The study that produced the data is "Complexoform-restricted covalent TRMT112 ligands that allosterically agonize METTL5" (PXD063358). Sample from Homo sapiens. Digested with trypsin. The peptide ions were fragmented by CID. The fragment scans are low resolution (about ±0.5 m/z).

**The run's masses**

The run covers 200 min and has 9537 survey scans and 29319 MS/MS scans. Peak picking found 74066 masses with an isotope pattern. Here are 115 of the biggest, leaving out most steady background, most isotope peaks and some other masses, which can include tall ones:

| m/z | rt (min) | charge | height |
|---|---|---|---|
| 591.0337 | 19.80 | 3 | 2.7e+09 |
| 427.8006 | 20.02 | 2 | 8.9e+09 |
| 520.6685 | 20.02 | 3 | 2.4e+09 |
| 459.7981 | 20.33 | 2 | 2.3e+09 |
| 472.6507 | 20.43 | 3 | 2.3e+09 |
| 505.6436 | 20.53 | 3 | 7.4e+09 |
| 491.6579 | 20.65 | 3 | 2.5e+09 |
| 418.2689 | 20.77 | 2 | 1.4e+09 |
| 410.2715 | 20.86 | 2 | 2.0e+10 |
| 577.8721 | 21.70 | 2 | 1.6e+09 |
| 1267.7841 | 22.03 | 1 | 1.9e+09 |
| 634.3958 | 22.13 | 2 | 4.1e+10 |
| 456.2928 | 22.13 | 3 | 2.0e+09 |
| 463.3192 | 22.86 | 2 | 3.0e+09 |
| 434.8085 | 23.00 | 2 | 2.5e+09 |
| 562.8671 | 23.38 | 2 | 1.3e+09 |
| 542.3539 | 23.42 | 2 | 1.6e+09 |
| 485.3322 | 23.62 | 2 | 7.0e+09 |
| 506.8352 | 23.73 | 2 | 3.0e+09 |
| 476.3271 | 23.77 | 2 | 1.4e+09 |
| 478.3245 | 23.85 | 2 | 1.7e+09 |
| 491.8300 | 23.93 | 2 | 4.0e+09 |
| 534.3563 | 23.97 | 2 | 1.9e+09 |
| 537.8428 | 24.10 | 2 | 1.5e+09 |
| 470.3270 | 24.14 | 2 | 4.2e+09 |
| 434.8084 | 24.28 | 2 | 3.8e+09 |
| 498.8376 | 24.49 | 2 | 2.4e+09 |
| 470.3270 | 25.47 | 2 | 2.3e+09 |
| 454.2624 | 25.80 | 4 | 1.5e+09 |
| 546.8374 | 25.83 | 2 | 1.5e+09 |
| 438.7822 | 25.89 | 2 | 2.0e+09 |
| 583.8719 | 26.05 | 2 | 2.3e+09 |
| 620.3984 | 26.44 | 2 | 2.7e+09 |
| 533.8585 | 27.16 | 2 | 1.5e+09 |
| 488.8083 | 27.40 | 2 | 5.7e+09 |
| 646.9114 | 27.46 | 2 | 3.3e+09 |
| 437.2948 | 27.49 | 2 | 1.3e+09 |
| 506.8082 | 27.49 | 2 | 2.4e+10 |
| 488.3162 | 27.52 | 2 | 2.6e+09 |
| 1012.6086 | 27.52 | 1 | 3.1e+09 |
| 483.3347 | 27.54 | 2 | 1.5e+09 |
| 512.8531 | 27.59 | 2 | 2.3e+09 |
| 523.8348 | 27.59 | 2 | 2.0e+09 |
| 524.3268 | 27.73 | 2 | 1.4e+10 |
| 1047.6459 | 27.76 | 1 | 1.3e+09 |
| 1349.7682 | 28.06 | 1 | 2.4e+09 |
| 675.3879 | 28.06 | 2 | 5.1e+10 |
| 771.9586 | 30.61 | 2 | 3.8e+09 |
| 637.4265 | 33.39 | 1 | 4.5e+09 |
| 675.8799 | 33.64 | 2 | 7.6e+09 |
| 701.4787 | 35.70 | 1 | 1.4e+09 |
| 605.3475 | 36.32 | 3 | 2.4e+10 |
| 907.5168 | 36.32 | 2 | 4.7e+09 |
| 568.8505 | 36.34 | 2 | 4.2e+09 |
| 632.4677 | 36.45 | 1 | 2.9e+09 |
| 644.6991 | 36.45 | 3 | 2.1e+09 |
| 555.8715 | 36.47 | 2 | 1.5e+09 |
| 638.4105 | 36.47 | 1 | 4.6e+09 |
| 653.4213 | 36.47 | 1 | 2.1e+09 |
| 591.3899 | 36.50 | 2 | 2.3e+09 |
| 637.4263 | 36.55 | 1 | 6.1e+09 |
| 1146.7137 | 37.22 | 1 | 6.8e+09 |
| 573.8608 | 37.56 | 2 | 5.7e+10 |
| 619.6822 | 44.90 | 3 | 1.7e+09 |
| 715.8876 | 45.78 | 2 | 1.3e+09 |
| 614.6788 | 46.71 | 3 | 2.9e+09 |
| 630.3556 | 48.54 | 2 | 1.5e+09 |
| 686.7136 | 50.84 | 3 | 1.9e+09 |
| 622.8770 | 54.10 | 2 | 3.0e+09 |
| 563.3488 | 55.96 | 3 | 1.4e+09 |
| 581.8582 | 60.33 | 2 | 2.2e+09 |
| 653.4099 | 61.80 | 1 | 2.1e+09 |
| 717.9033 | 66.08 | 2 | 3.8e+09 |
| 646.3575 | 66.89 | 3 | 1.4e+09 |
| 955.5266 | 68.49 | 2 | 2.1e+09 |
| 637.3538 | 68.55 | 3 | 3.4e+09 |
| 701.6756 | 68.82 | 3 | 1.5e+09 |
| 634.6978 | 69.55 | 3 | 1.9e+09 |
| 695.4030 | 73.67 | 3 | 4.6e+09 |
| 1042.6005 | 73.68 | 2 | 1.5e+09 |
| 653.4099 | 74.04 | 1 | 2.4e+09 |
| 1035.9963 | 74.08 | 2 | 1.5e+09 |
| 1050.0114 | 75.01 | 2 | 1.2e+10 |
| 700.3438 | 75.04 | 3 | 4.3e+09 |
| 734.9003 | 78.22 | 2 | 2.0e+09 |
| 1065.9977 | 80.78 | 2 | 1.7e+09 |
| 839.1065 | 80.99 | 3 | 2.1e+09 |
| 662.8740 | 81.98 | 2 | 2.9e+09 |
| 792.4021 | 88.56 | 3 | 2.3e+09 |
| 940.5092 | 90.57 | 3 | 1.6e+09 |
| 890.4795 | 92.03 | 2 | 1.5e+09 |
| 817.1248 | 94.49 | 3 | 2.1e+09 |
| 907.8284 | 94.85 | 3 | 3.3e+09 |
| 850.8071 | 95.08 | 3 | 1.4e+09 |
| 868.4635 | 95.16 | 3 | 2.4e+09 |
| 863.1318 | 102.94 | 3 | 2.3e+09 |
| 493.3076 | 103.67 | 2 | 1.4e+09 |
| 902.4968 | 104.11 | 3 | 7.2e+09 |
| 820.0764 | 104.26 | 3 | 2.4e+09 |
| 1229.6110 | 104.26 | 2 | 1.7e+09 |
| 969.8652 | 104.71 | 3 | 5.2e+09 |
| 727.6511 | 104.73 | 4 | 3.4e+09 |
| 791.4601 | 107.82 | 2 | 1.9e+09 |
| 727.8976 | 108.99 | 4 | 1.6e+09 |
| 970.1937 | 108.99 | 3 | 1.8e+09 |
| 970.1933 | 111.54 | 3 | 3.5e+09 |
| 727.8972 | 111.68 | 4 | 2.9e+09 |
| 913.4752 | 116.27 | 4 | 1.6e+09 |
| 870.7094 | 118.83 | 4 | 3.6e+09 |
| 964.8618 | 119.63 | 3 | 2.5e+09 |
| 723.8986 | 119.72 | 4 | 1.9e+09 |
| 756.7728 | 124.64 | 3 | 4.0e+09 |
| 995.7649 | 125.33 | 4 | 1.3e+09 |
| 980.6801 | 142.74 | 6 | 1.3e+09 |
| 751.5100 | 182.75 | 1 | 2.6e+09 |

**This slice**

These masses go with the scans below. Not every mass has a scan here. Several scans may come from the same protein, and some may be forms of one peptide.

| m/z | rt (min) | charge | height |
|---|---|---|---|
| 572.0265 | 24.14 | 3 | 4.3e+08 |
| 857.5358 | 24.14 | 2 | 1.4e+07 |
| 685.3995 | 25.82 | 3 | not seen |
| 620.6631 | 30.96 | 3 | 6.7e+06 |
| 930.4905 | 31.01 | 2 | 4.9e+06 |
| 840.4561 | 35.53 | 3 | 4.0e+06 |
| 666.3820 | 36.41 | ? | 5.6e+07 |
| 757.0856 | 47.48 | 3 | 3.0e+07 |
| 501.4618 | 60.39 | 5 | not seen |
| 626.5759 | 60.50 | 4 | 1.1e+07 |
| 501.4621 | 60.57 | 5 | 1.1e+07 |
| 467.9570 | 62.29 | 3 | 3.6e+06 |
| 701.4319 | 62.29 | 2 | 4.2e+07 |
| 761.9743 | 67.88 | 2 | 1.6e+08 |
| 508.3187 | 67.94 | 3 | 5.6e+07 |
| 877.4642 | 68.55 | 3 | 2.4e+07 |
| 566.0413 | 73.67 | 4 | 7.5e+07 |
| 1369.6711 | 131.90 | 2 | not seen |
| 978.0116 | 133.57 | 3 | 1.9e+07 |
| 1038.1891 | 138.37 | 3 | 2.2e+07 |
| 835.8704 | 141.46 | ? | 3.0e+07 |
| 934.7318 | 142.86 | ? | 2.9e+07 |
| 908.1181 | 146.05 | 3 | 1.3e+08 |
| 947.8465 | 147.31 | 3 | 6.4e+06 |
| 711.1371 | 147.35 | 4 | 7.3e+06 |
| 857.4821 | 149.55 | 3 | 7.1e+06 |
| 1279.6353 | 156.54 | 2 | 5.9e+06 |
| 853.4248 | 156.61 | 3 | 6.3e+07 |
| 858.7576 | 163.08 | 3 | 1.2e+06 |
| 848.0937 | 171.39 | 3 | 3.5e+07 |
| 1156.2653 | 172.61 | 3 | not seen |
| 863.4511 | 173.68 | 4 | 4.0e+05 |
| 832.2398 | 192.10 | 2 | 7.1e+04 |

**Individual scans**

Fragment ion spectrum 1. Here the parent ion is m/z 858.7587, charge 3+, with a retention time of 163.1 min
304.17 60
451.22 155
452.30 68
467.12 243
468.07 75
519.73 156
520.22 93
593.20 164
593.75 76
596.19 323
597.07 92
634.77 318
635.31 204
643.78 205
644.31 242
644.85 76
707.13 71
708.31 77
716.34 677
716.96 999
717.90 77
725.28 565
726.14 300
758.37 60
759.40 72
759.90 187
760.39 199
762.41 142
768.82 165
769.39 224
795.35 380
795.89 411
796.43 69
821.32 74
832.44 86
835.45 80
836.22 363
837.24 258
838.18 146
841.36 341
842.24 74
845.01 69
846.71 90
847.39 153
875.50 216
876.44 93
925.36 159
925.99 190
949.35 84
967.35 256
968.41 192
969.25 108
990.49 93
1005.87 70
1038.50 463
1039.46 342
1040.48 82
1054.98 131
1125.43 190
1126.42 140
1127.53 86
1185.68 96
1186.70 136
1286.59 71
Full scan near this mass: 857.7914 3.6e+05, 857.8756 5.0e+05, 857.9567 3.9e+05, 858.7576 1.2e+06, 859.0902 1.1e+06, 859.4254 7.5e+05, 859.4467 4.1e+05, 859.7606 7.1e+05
Proposed peptide: [+304.2071]-LATTALYFTYSALEEEM[+31.9898]ER
Posterior probability: 0.90
What each peak is: y2+ = 304.17 | y3+ = 467.12 | y4+ = 596.19 | y5+ = 725.28 | y7+ = 967.35 | y9+ = 1125.43 | b5+ = 762.41 | b6+ = 875.50 | b8+ = 1185.68 | b9+ = 1286.59 | b9++ = 644.31 | b14++ = 925.99 | b15++ = 990.49 | b16++ = 1054.98 | y5-H2O+ = 707.13 | y5-NH3+ = 708.31 | y6-H2O+ = 836.22 | y7-H2O+ = 949.35 | y13-H2O++ = 841.36 | b9-H2O++ = 634.77 | b10-H2O++ = 716.34 | b12-H2O++ = 795.35 | y8++ or b7++ = 519.73 | b11-H2O++ or y12-H2O++ = 759.90 | y12++ or b11++ = 768.82 | b7+ or y8+ = 1038.50 | y3+ M+1 = 468.07 | y4+ M+1 = 597.07 | y5+ M+1 = 726.14 | b6+ M+1 = 876.44 | y7+ M+1 = 968.41 | y9+ M+1 = 1126.42

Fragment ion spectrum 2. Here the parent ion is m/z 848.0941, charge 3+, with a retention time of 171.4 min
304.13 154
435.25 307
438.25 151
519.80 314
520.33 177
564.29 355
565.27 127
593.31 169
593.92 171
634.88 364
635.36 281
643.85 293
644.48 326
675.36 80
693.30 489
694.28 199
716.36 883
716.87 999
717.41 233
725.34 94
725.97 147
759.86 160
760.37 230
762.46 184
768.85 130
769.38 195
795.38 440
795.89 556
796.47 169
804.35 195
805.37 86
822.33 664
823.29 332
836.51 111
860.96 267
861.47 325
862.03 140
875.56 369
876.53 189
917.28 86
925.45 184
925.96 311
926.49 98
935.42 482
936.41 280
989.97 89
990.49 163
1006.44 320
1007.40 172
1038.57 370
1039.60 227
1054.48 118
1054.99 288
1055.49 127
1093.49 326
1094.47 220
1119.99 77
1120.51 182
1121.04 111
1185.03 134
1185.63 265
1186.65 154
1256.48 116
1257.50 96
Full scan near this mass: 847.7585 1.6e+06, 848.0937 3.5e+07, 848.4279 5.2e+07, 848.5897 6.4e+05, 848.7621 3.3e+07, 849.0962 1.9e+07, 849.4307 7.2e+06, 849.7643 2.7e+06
Compared with scan 1, this peptide measures about 31.99 Da lighter. The peaks in common include scan 1's b5+, b6+, b8+, b9++, b14++, b15++ and y2+. Moved by the same mass: scan 1's y3+ to 435.25, y4+ to 564.29, y5+ to 693.30, y7+ to 935.42, y9+ to 1093.49.
Proposed peptide: [+304.2071]-LATTALYFTYSALEEEMER
Posterior probability: 0.99
What each peak is: y2+ = 304.13 | y3+ = 435.25 | y4+ = 564.29 | y5+ = 693.30 | y6+ = 822.33 | y7+ = 935.42 | y8+ = 1006.44 | y9+ = 1093.49 | y10+ = 1256.48 | b5+ = 762.46 | b6+ = 875.56 | b7+ = 1038.57 | b8+ = 1185.63 | b9++ = 643.85 | b10++ = 725.34 | b11++ = 769.38 | b13++ = 861.47 | b14++ = 925.96 | b15++ = 990.49 | b17++ = 1119.99 | b9-H2O++ = 634.88 | b10-H2O++ = 716.36 | b12-H2O++ = 795.38 | y6-H2O+ or b12++ = 804.35 | y4+ M+1 = 565.27 | y5+ M+1 = 694.28 | y6+ M+1 = 823.29 | b6+ M+1 = 876.53 | y7+ M+1 = 936.41 | y8+ M+1 = 1007.40 | b7+ M+1 = 1039.60 | y9+ M+1 = 1094.47 | b8+ M+1 = 1186.65 | y10+ M+1 = 1257.50

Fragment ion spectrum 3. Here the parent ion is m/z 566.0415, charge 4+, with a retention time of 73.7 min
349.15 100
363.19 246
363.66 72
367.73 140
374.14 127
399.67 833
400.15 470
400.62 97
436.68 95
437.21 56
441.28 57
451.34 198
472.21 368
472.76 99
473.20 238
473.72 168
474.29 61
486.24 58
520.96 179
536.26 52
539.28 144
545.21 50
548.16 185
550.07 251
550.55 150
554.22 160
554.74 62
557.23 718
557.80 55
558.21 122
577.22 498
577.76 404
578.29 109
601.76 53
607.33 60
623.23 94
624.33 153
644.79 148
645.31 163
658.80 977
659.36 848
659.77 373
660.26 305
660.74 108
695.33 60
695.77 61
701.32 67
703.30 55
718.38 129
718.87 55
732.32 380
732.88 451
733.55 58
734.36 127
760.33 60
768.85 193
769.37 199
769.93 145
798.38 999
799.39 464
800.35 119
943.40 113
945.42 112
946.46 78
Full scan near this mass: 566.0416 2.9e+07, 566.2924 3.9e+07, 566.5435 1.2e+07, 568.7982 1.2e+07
Proposed peptide: [+304.2071]-DHPAFAPLYFPM[+15.9949]ELHR
Posterior probability: 0.99
What each peak is: y4+ = 554.22 | y5+ = 701.32 | y6+ = 798.38 | y6++ = 399.67 | y7+ = 945.42 | y8++ = 554.74 | y11++ = 695.33 | y12++ = 769.37 | b2+ = 557.23 | b4++ = 363.19 | b5++ = 436.68 | b6+ = 943.40 | b6++ = 472.21 | b7++ = 520.96 | b8++ = 577.22 | b9++ = 658.80 | b10++ = 732.88 | y4-H2O+ = 536.26 | b2-H2O+ = 539.28 | y6+ M+1 = 799.39 | y7+ M+1 = 946.46

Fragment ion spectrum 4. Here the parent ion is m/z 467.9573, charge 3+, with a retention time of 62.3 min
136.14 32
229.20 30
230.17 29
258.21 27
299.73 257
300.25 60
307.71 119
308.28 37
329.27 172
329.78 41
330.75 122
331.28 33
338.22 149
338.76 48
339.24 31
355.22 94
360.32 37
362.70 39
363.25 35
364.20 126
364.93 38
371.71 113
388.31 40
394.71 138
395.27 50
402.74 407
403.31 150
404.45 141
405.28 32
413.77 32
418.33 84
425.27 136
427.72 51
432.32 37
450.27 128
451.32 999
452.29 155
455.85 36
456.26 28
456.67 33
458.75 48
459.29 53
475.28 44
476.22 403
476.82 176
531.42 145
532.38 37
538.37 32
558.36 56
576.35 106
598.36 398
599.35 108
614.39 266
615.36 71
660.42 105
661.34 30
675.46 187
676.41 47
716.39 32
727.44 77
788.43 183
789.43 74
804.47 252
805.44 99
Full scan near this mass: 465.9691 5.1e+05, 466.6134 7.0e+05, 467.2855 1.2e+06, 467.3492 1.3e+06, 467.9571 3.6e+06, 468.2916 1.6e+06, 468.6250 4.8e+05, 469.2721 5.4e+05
Proposed peptide: [+304.2071]-AVTVEFK[+304.2071]
Posterior probability: 0.95
What each peak is: y1+ = 451.32 | y2+ = 598.36 | y2++ = 299.73 | y3+ = 727.44 | y3++ = 364.20 | y4++ = 413.77 | b2+ = 475.28 | b3+ = 576.35 | b4+ = 675.46 | b4++ = 338.22 | b5+ = 804.47 | b5++ = 402.74 | b6++ = 476.22 | b3-H2O+ = 558.36 | b4-H2O++ = 329.27 | y1+ M+1 = 452.29 | y2+ M+1 = 599.35 | b4+ M+1 = 676.41 | b5+ M+1 = 805.44

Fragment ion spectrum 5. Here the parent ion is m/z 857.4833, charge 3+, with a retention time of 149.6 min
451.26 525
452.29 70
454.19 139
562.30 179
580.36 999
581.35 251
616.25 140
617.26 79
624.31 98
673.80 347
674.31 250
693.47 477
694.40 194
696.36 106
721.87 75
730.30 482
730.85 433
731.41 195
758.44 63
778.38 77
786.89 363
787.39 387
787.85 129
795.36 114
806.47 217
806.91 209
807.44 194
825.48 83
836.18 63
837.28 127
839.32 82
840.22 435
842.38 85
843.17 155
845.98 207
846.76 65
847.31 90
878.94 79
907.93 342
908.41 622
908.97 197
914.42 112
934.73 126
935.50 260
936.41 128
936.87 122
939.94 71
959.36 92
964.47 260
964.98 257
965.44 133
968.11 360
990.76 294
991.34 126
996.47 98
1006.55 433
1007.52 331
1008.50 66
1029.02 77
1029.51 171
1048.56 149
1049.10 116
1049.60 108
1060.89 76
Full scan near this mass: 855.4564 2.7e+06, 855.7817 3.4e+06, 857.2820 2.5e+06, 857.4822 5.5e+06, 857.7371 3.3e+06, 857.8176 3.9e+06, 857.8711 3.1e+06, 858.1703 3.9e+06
Proposed peptide: none found

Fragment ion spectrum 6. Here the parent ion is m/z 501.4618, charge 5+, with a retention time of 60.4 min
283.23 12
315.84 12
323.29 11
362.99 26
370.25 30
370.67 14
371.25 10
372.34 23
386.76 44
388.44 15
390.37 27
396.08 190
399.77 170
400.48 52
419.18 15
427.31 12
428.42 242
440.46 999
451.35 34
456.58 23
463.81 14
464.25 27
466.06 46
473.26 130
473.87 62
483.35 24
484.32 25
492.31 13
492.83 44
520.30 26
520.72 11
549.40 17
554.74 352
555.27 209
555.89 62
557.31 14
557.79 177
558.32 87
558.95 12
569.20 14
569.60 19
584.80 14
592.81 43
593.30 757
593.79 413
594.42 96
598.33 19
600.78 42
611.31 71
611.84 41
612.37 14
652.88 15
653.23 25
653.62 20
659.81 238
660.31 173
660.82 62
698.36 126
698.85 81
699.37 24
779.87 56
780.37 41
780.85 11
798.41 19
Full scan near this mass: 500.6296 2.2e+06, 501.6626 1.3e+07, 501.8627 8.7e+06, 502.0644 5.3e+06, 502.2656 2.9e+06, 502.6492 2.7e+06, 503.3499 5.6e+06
Against scan 3, this peptide measures about 242.14 Da heavier. The peaks in common include that scan's y6++ and y8++. Shifted by that mass, divided by the ion's charge: that scan's b5++ to 557.79 (b7++ here), b6++ to 593.30 (b8++ here), b8++ to 698.36 (b10++ here).
Proposed peptide: NK[+304.2071]DHPAFAPLYFPM[+15.9949]ELHR
Posterior probability: 0.98
What each peak is: y6++ = 399.77 | y7++ = 473.26 | y8++ = 554.74 | y9++ = 611.31 | y10++ = 659.81 | y10+++ = 440.46 | b7++ = 557.79 | b8++ = 593.30 | b9+++ = 428.42 | b10++ = 698.36

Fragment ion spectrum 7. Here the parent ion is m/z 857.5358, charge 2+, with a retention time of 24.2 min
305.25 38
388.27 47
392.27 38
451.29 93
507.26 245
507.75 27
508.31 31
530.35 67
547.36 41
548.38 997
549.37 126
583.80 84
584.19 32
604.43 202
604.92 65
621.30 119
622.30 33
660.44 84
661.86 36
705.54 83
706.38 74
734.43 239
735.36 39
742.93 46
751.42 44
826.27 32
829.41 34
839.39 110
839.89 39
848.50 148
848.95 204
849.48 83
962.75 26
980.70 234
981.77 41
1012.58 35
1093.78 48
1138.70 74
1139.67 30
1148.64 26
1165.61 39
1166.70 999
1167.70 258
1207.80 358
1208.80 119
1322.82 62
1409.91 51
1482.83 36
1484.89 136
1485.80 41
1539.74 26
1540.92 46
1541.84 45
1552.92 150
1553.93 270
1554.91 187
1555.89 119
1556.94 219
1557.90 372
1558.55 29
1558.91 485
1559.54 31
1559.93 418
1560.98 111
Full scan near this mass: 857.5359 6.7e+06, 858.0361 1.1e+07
Proposed peptide: [+304.2071]-SDNIK[+304.2071]PK[+304.2071]
Posterior probability: 0.99
What each peak is: y1+ = 451.29 | y2+ = 548.38 | y3+ = 980.70 | y4+ = 1093.78 | y4++ = 547.36 | y5+ = 1207.80 | y6+ = 1322.82 | y6++ = 661.86 | b1+ = 392.27 | b2+ = 507.26 | b3+ = 621.30 | b4+ = 734.43 | b5+ = 1166.70 | b5++ = 583.80 | y2-H2O+ = 530.35 | y3-H2O+ = 962.75 | b5-H2O+ = 1148.64 | a5+ = 1138.70 | y5++ or b3-NH3+ = 604.43 | parent-H2O++ = 848.50 | y2+ M+1 = 549.37 | b3+ M+1 = 622.30 | b4+ M+1 = 735.36 | y3+ M+1 = 981.77 | b5+ M+1 = 1167.70 | y5+ M+1 = 1208.80

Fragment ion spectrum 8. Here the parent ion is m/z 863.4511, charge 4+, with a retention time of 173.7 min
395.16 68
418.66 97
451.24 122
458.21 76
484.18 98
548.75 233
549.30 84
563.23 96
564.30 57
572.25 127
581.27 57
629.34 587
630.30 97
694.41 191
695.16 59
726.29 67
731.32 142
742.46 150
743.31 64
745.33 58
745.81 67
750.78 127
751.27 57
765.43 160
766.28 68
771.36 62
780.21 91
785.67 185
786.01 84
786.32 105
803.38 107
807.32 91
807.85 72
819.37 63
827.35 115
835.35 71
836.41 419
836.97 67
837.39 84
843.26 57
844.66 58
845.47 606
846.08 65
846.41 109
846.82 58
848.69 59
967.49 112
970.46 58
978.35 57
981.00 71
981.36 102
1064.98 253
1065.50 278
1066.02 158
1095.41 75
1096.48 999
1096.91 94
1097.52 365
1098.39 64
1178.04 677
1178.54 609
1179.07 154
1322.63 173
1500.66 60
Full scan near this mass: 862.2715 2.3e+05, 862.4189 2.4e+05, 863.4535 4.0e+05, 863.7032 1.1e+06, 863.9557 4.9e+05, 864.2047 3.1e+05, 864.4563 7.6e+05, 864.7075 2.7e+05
Proposed peptide: [+304.2071]-EFLAAMEPEPAPAPAPEEWLDILGNGLLR
Posterior probability: 0.99
What each peak is: y4+ = 458.21 | y5+ = 572.25 | y6+ = 629.34 | y7+ = 742.46 | y9+ = 970.46 | y15++ = 848.69 | y18++ = 981.36 | y20++ = 1065.50 | y22++ = 1178.04 | b2+ = 581.27 | b3+ = 694.41 | b4+ = 765.43 | b5+ = 836.41 | b6+ = 967.49 | b7+ = 1096.48 | b7++ = 548.75 | b9+ = 1322.63 | b2-H2O+ = 563.23 | y6+ M+1 = 630.30 | y7+ M+1 = 743.31 | b4+ M+1 = 766.28

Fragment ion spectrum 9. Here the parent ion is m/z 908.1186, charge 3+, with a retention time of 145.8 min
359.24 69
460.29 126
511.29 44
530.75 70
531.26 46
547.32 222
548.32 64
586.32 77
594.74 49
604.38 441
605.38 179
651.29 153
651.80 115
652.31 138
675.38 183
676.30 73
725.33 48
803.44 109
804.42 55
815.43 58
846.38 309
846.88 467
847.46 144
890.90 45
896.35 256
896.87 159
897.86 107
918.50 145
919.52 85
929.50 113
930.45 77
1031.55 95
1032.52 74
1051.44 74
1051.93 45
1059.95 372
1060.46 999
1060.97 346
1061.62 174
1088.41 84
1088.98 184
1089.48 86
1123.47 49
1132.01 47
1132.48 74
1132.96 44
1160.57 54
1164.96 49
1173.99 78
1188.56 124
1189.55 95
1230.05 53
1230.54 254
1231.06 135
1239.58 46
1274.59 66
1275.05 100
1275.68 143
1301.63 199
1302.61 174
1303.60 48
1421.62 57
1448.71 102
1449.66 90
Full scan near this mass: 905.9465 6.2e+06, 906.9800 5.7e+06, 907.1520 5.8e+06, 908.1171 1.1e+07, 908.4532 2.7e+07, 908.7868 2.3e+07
Proposed peptide: [+304.2071]-AFEYNMQIFNELDQAGSTLAR
Posterior probability: 0.99
What each peak is: y3+ = 359.24 | y4+ = 460.29 | y5+ = 547.32 | y6+ = 604.38 | y7+ = 675.38 | y8+ = 803.44 | y9+ = 918.50 | y10+ = 1031.55 | y11+ = 1160.57 | y13+ = 1421.62 | b4+ = 815.43 | b5+ = 929.50 | b6+ = 1060.46 | b7+ = 1188.56 | b8+ = 1301.63 | b8++ = 651.29 | b9+ = 1448.71 | b11++ = 846.88 | b15++ = 1059.95 | b16++ = 1088.98 | b17++ = 1132.01 | b20++ = 1275.05 | y6-H2O+ = 586.32 | b19-H2O++ = 1230.05 | y5+ M+1 = 548.32 | y6+ M+1 = 605.38 | y7+ M+1 = 676.30 | y8+ M+1 = 804.42 | y9+ M+1 = 919.52 | b5+ M+1 = 930.45 | b7+ M+1 = 1189.55 | b8+ M+1 = 1302.61 | b9+ M+1 = 1449.66

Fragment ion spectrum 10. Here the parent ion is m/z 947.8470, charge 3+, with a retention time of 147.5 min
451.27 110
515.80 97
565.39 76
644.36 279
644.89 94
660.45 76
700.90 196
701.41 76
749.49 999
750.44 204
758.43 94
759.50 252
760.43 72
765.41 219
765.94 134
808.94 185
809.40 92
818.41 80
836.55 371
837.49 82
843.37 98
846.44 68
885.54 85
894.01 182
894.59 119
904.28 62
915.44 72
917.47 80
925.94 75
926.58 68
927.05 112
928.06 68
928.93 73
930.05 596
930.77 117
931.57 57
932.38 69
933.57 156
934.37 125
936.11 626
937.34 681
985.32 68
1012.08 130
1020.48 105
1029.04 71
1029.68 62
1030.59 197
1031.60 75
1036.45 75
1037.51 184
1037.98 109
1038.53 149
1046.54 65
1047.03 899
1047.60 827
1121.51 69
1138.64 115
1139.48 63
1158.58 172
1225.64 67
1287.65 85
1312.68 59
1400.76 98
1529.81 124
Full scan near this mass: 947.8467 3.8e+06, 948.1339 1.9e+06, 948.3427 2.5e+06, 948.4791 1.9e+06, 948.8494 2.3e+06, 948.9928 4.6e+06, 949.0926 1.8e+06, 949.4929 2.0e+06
Proposed peptide: [+304.2071]-ELLVSALQELESSTSNSPSNK[+304.2071]
Posterior probability: 0.99
What each peak is: y1+ = 451.27 | y2+ = 565.39 | y4+ = 749.49 | y5+ = 836.55 | y7+ = 1037.51 | y8+ = 1138.64 | y9+ = 1225.64 | y10+ = 1312.68 | b3+ = 660.45 | b4+ = 759.50 | b5+ = 846.44 | b6+ = 917.47 | b7+ = 1030.59 | b7++ = 515.80 | b8+ = 1158.58 | b9+ = 1287.65 | b9++ = 644.36 | b10+ = 1400.76 | b10++ = 700.90 | b11+ = 1529.81 | b11++ = 765.41 | b12++ = 808.94 | b17++ = 1047.03 | y6-H2O+ = 932.38 | y7-NH3+ = 1020.48 | y8-NH3+ = 1121.51 | b13-H2O++ = 843.37 | b14-H2O++ = 894.01 | b15-H2O++ = 937.34 | b17-H2O++ = 1037.98 | y5-H2O+ or a5+ = 818.41 | y4+ M+1 = 750.44 | b4+ M+1 = 760.43 | y5+ M+1 = 837.49 | b7+ M+1 = 1031.60 | y8+ M+1 = 1139.48

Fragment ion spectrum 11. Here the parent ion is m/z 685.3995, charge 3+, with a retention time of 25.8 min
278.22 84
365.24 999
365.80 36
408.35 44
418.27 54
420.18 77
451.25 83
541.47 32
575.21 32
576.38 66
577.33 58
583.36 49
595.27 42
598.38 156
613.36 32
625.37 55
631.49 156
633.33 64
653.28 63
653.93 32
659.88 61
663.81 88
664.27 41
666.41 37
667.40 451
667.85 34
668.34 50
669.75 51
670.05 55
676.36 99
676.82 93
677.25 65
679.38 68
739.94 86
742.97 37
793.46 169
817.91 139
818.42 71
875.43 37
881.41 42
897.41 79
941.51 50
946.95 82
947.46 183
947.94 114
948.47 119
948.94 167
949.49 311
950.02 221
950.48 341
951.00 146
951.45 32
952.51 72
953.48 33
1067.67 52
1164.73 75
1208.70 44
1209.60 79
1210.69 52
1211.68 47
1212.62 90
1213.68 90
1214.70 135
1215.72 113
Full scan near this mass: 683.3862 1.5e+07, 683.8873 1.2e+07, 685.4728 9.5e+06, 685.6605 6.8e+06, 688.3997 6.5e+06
Proposed peptide: [+304.2071]-DGVC[+57.0215]GPPPSK[+304.2071]K[+304.2071]
Posterior probability: 0.90
What each peak is: y1+ = 451.25 | y4+ = 1067.67 | y5+ = 1164.73 | y6++ = 631.49 | y7++ = 659.88 | y8++ = 739.94 | y10++ = 817.91 | b1+ = 420.18 | b3+ = 576.38 | b5+ = 793.46

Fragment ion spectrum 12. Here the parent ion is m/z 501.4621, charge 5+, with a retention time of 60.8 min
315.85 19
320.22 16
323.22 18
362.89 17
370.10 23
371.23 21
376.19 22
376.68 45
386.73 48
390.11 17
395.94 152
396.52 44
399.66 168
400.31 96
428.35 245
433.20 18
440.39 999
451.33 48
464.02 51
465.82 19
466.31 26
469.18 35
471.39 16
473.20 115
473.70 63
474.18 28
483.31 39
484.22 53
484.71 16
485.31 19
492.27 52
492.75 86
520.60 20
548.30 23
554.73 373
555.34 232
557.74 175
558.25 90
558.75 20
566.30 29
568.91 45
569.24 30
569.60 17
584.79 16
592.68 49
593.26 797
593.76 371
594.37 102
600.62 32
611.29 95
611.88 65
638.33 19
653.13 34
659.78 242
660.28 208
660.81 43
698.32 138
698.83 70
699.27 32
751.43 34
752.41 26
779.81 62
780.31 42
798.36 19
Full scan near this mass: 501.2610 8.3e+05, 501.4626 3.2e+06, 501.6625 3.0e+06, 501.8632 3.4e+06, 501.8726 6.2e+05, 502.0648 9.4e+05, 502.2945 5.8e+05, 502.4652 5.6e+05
Same precursor as scan 6 and at about the same time. Shared peaks include scan 6's b9+++, b10++, y6++, y7++, y8++, y9++, y10++ and y10+++.
Proposed peptide: NK[+304.2071]DHPAFAPLYFPM[+15.9949]ELHR
Posterior probability: 0.98
What each peak is: y6++ = 399.66 | y7++ = 473.20 | y8++ = 554.73 | y9++ = 611.29 | y10++ = 659.78 | y10+++ = 440.39 | b4++ = 400.31 | b7++ = 557.74 | b8++ = 593.26 | b9+++ = 428.35 | b10++ = 698.32

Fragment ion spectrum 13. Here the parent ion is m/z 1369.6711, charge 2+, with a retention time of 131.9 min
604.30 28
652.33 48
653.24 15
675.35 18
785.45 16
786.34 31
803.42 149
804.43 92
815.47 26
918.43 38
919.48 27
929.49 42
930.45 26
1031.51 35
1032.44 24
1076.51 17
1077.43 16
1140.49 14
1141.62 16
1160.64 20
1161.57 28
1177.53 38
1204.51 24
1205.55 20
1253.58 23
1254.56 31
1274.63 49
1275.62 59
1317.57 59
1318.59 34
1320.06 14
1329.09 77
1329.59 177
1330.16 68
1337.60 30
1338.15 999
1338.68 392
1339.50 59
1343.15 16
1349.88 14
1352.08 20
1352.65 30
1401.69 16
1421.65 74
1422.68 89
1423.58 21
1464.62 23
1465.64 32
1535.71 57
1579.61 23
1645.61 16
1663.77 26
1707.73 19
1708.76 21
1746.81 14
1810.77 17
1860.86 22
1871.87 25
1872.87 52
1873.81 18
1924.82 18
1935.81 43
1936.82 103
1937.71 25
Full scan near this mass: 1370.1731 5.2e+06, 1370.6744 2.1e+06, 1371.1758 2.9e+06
Relative to scan 9, the neutral mass is about 15.99 Da heavier. Shared peaks include scan 9's b4+, b5+, y6+, y7+, y8+, y9+, y10+ and y13+. Shifted by that mass: scan 9's b6+ to 1076.51, b7+ to 1204.51, b8+ to 1317.57, b9+ to 1464.62.
Proposed peptide: [+304.2071]-AFEYNM[+15.9949]QIFNELDQAGSTLAR
Posterior probability: 0.99
What each peak is: y6+ = 604.30 | y7+ = 675.35 | y8+ = 803.42 | y9+ = 918.43 | y10+ = 1031.51 | y12+ = 1274.63 | y13+ = 1421.65 | b3+ = 652.33 | b4+ = 815.47 | b5+ = 929.49 | b6+ = 1076.51 | b7+ = 1204.51 | b8+ = 1317.57 | b9+ = 1464.62 | b11+ = 1707.73 | b13+ = 1935.81 | y8-NH3+ = 786.34 | b3+ M+1 = 653.24 | y8+ M+1 = 804.43 | y9+ M+1 = 919.48 | b5+ M+1 = 930.45 | y10+ M+1 = 1032.44 | b7+ M+1 = 1205.55 | b8+ M+1 = 1318.59 | b11+ M+1 = 1708.76

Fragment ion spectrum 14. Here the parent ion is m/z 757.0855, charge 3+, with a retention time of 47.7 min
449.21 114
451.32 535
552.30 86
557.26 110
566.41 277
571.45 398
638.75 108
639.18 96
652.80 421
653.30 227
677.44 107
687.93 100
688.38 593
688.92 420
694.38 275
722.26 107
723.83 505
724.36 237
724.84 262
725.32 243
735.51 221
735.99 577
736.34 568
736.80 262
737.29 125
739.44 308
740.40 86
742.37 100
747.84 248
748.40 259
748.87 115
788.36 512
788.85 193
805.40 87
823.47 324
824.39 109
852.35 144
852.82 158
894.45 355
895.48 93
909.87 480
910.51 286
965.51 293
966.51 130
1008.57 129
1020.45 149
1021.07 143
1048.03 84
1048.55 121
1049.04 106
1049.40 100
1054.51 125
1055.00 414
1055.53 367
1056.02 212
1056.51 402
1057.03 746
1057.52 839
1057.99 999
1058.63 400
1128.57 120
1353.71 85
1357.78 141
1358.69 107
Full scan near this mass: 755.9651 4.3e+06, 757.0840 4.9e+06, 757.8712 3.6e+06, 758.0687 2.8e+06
Proposed peptide: [+304.2071]-K[+304.2071]C[+57.0215]PFYAAEQDK[+304.2071]
Posterior probability: 0.99
What each peak is: y1+ = 451.32 | y2+ = 566.41 | y3+ = 694.38 | y4+ = 823.47 | y5+ = 894.45 | y6+ = 965.51 | y7+ = 1128.57 | b2++ = 449.21 | b4++ = 571.45 | b5++ = 652.80 | b6++ = 688.38 | b7++ = 723.83 | b8++ = 788.36 | b9++ = 852.35 | b10++ = 909.87 | y4-H2O+ = 805.40 | b6-H2O+ = 1357.78 | y4+ M+1 = 824.39 | y5+ M+1 = 895.48 | y6+ M+1 = 966.51 | b6-H2O+ M+1 = 1358.69

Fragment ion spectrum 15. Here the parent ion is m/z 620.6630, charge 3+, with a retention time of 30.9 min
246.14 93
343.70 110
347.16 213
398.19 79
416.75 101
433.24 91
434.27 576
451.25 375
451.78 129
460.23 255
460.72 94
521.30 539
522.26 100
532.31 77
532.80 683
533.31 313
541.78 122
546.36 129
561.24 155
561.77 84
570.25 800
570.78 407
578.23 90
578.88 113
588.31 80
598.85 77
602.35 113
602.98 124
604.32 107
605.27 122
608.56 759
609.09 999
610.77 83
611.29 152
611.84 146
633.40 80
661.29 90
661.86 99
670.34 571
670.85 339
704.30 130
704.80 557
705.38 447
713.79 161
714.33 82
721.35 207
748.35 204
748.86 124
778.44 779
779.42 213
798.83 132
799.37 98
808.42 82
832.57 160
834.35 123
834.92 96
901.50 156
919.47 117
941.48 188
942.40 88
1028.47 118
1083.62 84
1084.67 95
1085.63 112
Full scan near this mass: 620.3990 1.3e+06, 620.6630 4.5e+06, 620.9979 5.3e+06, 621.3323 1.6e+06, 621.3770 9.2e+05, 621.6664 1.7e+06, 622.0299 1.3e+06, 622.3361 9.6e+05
Proposed peptide: [+304.2071]-QLSAQSYGVTSSTAR
Posterior probability: 0.99
What each peak is: y2+ = 246.14 | y3+ = 347.16 | y4+ = 434.27 | y5+ = 521.30 | y7+ = 721.35 | y8+ = 778.44 | y9+ = 941.48 | y10+ = 1028.47 | y11++ = 578.88 | b1+ = 433.24 | b2+ = 546.36 | b3+ = 633.40 | b5+ = 832.57 | b6+ = 919.47 | b7++ = 541.78 | b8++ = 570.25 | b10++ = 670.34 | y6-H2O+ = 604.32 | b6-H2O+ = 901.50 | b7-H2O++ = 532.80 | b11-H2O++ = 704.80 | y14++ or b11++ = 714.33 | y5+ M+1 = 522.26 | y8+ M+1 = 779.42 | y9+ M+1 = 942.40

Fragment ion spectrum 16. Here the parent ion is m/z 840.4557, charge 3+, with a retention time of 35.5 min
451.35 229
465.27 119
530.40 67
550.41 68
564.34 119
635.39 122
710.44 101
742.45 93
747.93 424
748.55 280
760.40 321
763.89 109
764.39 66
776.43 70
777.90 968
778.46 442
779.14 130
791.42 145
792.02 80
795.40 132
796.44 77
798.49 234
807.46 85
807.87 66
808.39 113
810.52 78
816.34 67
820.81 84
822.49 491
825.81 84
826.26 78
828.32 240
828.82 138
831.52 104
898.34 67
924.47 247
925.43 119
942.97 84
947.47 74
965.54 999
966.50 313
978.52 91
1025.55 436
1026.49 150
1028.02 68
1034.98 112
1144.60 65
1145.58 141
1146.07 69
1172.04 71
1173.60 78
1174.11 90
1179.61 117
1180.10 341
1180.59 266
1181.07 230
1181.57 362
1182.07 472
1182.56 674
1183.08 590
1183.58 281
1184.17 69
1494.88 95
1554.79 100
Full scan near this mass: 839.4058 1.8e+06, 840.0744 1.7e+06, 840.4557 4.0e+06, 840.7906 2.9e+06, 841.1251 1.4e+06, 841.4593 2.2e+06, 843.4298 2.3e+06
Proposed peptide: [+304.2071]-C[+57.0215]VAC[+57.0215]ETPK[+304.2071]PGTC[+57.0215]VK[+304.2071]
Posterior probability: 0.99
What each peak is: y1+ = 451.35 | y2+ = 550.41 | y3+ = 710.44 | y6+ = 965.54 | y8+ = 1494.88 | y8++ = 747.93 | y9++ = 798.49 | y11++ = 942.97 | y12++ = 978.52 | y13++ = 1028.02 | b1+ = 465.27 | b2+ = 564.34 | b3+ = 635.39 | b4+ = 795.40 | b5+ = 924.47 | b6+ = 1025.55 | b8+ = 1554.79 | b8++ = 777.90 | b13++ = 1034.98 | y6-H2O+ = 947.47 | b4+ M+1 = 796.44 | b5+ M+1 = 925.43 | y6+ M+1 = 966.50 | b6+ M+1 = 1026.49

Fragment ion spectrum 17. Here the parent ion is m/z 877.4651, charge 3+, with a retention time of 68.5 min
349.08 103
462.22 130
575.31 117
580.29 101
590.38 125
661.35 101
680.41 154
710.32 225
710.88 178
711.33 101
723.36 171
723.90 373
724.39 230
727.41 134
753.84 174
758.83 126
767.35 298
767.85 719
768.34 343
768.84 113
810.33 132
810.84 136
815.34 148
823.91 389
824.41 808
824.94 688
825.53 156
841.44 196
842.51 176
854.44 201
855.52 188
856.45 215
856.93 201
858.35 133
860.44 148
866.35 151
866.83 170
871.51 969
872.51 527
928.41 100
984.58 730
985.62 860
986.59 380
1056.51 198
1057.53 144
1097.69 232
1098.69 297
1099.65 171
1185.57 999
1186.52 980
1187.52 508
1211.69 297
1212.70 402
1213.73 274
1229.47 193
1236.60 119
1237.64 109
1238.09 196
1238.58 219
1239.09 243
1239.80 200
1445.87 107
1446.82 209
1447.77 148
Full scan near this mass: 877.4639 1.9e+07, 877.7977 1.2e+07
Proposed peptide: [+304.2071]-SSTFNSQEPHNILPLASSQIR
Posterior probability: 0.99
What each peak is: y5+ = 590.38 | y6+ = 661.35 | y8+ = 871.51 | y9+ = 984.58 | y10+ = 1097.69 | y11+ = 1211.69 | y13+ = 1445.87 | y13++ = 723.90 | b3+ = 580.29 | b4+ = 727.41 | b5+ = 841.44 | b6+ = 928.41 | b7+ = 1056.51 | b8+ = 1185.57 | b10++ = 710.32 | b11++ = 767.85 | b12++ = 823.91 | b15++ = 985.62 | y8-NH3+ = 854.44 | y8+ M+1 = 872.51 | b7+ M+1 = 1057.53

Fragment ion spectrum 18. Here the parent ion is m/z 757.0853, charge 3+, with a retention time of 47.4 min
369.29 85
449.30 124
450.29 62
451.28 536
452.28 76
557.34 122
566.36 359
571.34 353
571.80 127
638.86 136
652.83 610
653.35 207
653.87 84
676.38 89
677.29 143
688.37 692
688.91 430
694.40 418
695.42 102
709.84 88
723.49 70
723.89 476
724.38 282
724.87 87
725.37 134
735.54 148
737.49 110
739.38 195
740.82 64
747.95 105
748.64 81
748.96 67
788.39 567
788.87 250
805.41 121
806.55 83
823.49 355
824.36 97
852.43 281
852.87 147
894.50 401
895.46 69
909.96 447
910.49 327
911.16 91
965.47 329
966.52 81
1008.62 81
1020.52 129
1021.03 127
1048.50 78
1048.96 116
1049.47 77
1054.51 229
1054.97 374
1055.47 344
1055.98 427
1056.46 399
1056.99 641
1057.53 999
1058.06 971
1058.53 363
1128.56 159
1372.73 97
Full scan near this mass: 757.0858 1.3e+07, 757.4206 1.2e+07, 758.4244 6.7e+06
Same precursor as scan 14 and at about the same time. Shared peaks include that scan's b10++, y1+, y2+, y3+, y4+, y5+, y6+ and y7+.
Proposed peptide: [+304.2071]-K[+304.2071]C[+57.0215]PFYAAEQDK[+304.2071]
Posterior probability: 0.99
What each peak is: y1+ = 451.28 | y2+ = 566.36 | y3+ = 694.40 | y4+ = 823.49 | y5+ = 894.50 | y6+ = 965.47 | y7+ = 1128.56 | y9+ = 1372.73 | b1+ = 737.49 | b1++ = 369.29 | b2++ = 449.30 | b4++ = 571.34 | b5++ = 652.83 | b6++ = 688.37 | b7++ = 723.89 | b8++ = 788.39 | b9++ = 852.43 | b10++ = 909.96 | y3-H2O+ = 676.38 | y4-H2O+ = 805.41 | y1+ M+1 = 452.28 | y3+ M+1 = 695.42 | y4+ M+1 = 824.36 | y5+ M+1 = 895.46 | y6+ M+1 = 966.52

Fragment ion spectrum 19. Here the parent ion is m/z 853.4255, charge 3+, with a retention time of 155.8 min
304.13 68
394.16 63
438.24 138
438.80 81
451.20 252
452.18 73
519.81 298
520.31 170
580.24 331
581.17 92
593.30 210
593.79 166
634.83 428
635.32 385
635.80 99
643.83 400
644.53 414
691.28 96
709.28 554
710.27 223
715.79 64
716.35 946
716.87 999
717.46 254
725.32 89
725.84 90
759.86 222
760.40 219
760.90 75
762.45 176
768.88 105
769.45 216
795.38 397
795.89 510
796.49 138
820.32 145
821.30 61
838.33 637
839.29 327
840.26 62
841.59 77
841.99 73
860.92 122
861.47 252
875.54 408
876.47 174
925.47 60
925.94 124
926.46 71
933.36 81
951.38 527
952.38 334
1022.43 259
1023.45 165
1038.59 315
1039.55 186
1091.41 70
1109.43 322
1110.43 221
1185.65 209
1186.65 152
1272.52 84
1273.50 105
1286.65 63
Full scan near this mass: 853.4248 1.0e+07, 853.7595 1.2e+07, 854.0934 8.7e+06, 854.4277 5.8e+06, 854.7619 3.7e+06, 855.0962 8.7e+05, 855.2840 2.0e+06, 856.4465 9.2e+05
Compared with scan 2, the neutral mass is about 15.99 Da heavier. Shared peaks include that scan's b5+, b6+, b7+, b8+, b9++, b13++ and y2+. Moved by the same mass: scan 2's y3+ to 451.20, y4+ to 580.24, y5+ to 709.28, y6+ to 838.33, y7+ to 951.38.
Proposed peptide: [+304.2071]-LATTALYFTYSALEEEM[+15.9949]ER
Posterior probability: 0.99
What each peak is: y2+ = 304.13 | y3+ = 451.20 | y4+ = 580.24 | y5+ = 709.28 | y6+ = 838.33 | y7+ = 951.38 | y8+ = 1022.43 | y9+ = 1109.43 | y10+ = 1272.52 | b5+ = 762.45 | b6+ = 875.54 | b6++ = 438.24 | b7+ = 1038.59 | b7++ = 519.81 | b8+ = 1185.65 | b8++ = 593.30 | b9+ = 1286.65 | b9++ = 643.83 | b10++ = 725.84 | b11++ = 768.88 | b13++ = 861.47 | y6-H2O+ = 820.32 | y7-H2O+ = 933.36 | y9-H2O+ = 1091.41 | b9-H2O++ = 634.83 | b10-H2O++ = 716.35 | b11-H2O++ = 759.86 | b12-H2O++ = 795.38 | y5-H2O+ or b4+ = 691.28 | y3+ M+1 = 452.18 | y4+ M+1 = 581.17 | y5+ M+1 = 710.27 | y6+ M+1 = 839.29 | b6+ M+1 = 876.47 | y7+ M+1 = 952.38 | y8+ M+1 = 1023.45 | b7+ M+1 = 1039.55 | y9+ M+1 = 1110.43 | b8+ M+1 = 1186.65

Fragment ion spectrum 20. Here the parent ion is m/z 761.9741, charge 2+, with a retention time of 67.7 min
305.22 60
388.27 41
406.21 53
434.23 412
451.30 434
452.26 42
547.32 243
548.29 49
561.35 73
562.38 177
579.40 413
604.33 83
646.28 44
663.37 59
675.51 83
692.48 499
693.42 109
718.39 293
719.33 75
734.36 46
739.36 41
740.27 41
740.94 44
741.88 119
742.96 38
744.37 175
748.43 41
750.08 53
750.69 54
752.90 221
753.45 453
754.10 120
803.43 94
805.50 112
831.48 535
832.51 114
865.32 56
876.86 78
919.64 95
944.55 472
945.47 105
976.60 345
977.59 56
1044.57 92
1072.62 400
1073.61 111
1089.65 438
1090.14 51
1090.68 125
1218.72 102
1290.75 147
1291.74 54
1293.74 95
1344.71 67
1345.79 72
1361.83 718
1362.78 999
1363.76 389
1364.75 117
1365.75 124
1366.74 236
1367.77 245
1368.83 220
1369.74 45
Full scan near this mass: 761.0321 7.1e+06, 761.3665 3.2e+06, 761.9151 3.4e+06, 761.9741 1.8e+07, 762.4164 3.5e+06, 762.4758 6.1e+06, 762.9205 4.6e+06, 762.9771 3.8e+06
Proposed peptide: [+304.2071]-ELGNIIQK[+304.2071]
Posterior probability: 0.99
What each peak is: y1+ = 451.30 | y2+ = 579.40 | y3+ = 692.48 | y4+ = 805.50 | y5+ = 919.64 | y6+ = 976.60 | y7+ = 1089.65 | b1+ = 434.23 | b2+ = 547.32 | b3+ = 604.33 | b4+ = 718.39 | b5+ = 831.48 | b6+ = 944.55 | b7+ = 1072.62 | y2-H2O+ = 561.35 | y2-NH3+ = 562.38 | y3-NH3+ = 675.51 | a1+ = 406.21 | parent-H2O++ = 752.90 | y1+ M+1 = 452.26 | b2+ M+1 = 548.29 | y3+ M+1 = 693.42 | b4+ M+1 = 719.33 | b5+ M+1 = 832.51 | b6+ M+1 = 945.47 | y6+ M+1 = 977.59 | b7+ M+1 = 1073.61

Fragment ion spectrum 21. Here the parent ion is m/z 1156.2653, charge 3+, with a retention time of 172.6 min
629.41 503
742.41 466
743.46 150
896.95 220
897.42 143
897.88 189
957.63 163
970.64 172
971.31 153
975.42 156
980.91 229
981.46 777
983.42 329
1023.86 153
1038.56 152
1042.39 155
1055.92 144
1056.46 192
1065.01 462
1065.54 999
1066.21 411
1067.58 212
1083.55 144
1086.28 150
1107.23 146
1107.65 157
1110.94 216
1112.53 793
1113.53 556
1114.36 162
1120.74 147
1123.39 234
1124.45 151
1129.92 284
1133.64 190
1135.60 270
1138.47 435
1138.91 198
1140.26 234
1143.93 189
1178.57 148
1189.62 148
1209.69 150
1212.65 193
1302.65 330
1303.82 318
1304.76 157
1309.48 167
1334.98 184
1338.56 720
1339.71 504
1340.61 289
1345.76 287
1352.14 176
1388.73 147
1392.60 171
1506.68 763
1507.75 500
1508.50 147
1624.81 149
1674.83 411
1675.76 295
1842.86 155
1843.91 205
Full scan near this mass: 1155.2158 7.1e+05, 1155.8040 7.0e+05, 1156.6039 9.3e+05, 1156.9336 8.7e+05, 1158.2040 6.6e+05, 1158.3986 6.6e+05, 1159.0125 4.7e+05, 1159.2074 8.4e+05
Against scan 8, the neutral mass is about 16.00 Da heavier. The peaks in common include that scan's y6+, y7+, y18++ and y20++. Shifted by that mass: scan 8's b6+ to 983.42, b7+ to 1112.53, b9+ to 1338.56.
Proposed peptide: [+304.2071]-EFLAAM[+15.9949]EPEPAPAPAPEEWLDILGNGLLR
Posterior probability: 0.90
What each peak is: y6+ = 629.41 | y7+ = 742.41 | y10+ = 1083.55 | y14+ = 1624.81 | y16++ = 896.95 | y18++ = 981.46 | y20++ = 1065.54 | y21++ = 1129.92 | y22++ = 1178.57 | y25++ = 1352.14 | b6+ = 983.42 | b7+ = 1112.53 | b8+ = 1209.69 | b9+ = 1338.56 | b11+ = 1506.68 | b13+ = 1674.83 | b15+ = 1842.86 | y21-H2O++ = 1120.74 | b16++ or y9+ = 970.64 | y7+ M+1 = 743.46 | b7+ M+1 = 1113.53 | b9+ M+1 = 1339.71 | b11+ M+1 = 1507.75 | b13+ M+1 = 1675.76 | b15+ M+1 = 1843.91

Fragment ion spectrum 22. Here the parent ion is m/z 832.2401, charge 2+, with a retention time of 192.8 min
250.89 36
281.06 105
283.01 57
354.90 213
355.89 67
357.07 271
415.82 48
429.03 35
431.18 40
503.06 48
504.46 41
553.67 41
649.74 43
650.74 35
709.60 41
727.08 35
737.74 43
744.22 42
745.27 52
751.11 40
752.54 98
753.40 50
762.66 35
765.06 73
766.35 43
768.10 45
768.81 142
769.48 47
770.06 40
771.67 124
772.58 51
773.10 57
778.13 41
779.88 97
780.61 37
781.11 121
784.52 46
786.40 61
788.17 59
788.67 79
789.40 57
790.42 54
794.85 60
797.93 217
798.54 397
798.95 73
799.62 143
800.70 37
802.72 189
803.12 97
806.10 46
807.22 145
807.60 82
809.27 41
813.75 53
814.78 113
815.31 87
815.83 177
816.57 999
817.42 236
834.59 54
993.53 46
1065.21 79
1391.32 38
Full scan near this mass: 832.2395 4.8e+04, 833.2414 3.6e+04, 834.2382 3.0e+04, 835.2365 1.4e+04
Proposed peptide: no confident match

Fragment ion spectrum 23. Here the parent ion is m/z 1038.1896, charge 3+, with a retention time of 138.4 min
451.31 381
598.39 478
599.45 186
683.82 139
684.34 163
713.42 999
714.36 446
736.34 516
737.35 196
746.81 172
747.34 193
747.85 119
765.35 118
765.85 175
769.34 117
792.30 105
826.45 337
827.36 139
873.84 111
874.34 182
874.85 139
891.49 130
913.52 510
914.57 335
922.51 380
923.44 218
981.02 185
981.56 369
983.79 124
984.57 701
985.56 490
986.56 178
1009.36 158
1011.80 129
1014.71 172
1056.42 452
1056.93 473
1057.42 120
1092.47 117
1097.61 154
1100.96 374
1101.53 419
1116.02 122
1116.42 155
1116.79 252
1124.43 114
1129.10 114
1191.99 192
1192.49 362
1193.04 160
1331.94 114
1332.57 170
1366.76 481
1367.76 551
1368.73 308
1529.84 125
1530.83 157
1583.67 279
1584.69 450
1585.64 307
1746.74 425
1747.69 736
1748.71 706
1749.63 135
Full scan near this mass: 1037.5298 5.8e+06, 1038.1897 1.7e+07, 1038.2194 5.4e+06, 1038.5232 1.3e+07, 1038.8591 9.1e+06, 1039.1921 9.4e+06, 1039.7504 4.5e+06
Proposed peptide: [+304.2071]-C[+57.0215]SAIWSEDGC[+57.0215]IYPATIASIDFK[+304.2071]
Posterior probability: 0.99
What each peak is: y1+ = 451.31 | y2+ = 598.39 | y3+ = 713.42 | y4+ = 826.45 | y5+ = 913.52 | y6+ = 984.57 | y7+ = 1097.61 | y10+ = 1366.76 | y10++ = 684.34 | y11+ = 1529.84 | y11++ = 765.85 | b4+ = 736.34 | b6+ = 1009.36 | b11+ = 1583.67 | b11++ = 792.30 | b12+ = 1746.74 | b12++ = 874.34 | b17++ = 1100.96 | b21++ = 1331.94 | b5+ or b13++ = 922.51 | y2+ M+1 = 599.45 | y3+ M+1 = 714.36 | b4+ M+1 = 737.35 | y4+ M+1 = 827.36 | y5+ M+1 = 914.57 | y6+ M+1 = 985.56

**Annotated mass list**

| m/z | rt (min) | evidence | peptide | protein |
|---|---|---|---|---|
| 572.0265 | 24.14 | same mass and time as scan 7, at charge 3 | [+304.2071]-SDNIK[+304.2071]PK[+304.2071] | SMN1 |
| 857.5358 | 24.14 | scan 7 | [+304.2071]-SDNIK[+304.2071]PK[+304.2071] | SMN1 |
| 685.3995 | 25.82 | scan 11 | [+304.2071]-DGVC[+57.0215]GPPPSK[+304.2071]K[+304.2071] | NSUN2 |
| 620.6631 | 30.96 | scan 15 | [+304.2071]-QLSAQSYGVTSSTAR | NUP153 |
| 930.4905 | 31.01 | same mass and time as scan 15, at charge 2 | [+304.2071]-QLSAQSYGVTSSTAR | NUP153 |
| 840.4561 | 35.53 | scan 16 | [+304.2071]-C[+57.0215]VAC[+57.0215]ETPK[+304.2071]PGTC[+57.0215]VK[+304.2071] | NUP153 |
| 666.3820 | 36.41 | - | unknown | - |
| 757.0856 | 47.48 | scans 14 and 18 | [+304.2071]-K[+304.2071]C[+57.0215]PFYAAEQDK[+304.2071] | HMOX2 |
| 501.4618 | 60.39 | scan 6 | NK[+304.2071]DHPAFAPLYFPM[+15.9949]ELHR | HMOX2 |
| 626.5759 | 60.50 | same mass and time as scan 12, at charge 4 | NK[+304.2071]DHPAFAPLYFPM[+15.9949]ELHR | HMOX2 |
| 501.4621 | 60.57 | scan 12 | NK[+304.2071]DHPAFAPLYFPM[+15.9949]ELHR | HMOX2 |
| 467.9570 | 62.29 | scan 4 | [+304.2071]-AVTVEFK[+304.2071] | SEC24D |
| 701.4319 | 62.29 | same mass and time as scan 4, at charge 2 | [+304.2071]-AVTVEFK[+304.2071] | SEC24D |
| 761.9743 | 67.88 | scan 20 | [+304.2071]-ELGNIIQK[+304.2071] | METAP1 |
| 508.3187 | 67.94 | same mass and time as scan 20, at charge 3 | [+304.2071]-ELGNIIQK[+304.2071] | METAP1 |
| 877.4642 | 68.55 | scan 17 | [+304.2071]-SSTFNSQEPHNILPLASSQIR | COG1 |
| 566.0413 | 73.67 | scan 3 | [+304.2071]-DHPAFAPLYFPM[+15.9949]ELHR | HMOX2 |
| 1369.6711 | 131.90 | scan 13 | [+304.2071]-AFEYNM[+15.9949]QIFNELDQAGSTLAR | HMOX2 |
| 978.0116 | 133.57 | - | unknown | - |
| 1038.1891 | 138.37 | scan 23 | [+304.2071]-C[+57.0215]SAIWSEDGC[+57.0215]IYPATIASIDFK[+304.2071] | SMN1 |
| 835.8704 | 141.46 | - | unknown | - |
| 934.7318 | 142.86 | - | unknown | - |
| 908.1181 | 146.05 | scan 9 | [+304.2071]-AFEYNMQIFNELDQAGSTLAR | HMOX2 |
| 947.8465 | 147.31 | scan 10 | [+304.2071]-ELLVSALQELESSTSNSPSNK[+304.2071] | COG1 |
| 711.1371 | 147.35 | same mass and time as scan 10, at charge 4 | [+304.2071]-ELLVSALQELESSTSNSPSNK[+304.2071] | COG1 |
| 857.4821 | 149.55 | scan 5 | unknown | - |
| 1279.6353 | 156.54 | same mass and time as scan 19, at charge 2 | [+304.2071]-LATTALYFTYSALEEEM[+15.9949]ER | HMOX2 |
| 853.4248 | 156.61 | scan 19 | [+304.2071]-LATTALYFTYSALEEEM[+15.9949]ER | HMOX2 |
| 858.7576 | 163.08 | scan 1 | [+304.2071]-LATTALYFTYSALEEEM[+31.9898]ER | HMOX2 |
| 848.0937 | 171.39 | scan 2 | [+304.2071]-LATTALYFTYSALEEEMER | HMOX2 |
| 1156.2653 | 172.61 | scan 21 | [+304.2071]-EFLAAM[+15.9949]EPEPAPAPAPEEWLDILGNGLLR | FKBP8 |
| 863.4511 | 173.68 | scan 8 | [+304.2071]-EFLAAMEPEPAPAPAPEEWLDILGNGLLR | FKBP8 |
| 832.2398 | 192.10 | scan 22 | unknown | - |

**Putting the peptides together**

- Scans 1, 2, 3, 6, 9, 12, 13, 14, 18 and 19: 5 peptides of Heme oxygenase 2 (HMOX2, P30519). These scans cover residues 69-105, 226-246 and 264-274 of its 316 residues.
- Scans 7 and 23: 2 peptides of Survival motor neuron protein (SMN1, Q16637). These scans cover residues 98-119 and 180-186 of its 294 residues.
- Scans 10 and 17: 2 peptides of Conserved oligomeric Golgi complex subunit 1 (COG1, Q8WTW3). These scans cover residues 443-463 and 890-910 of its 980 residues.
- Scans 15 and 16: 2 peptides of Nuclear pore complex protein Nup153 (NUP153, P49790). These scans cover residues 295-309 and 742-755 of its 1475 residues.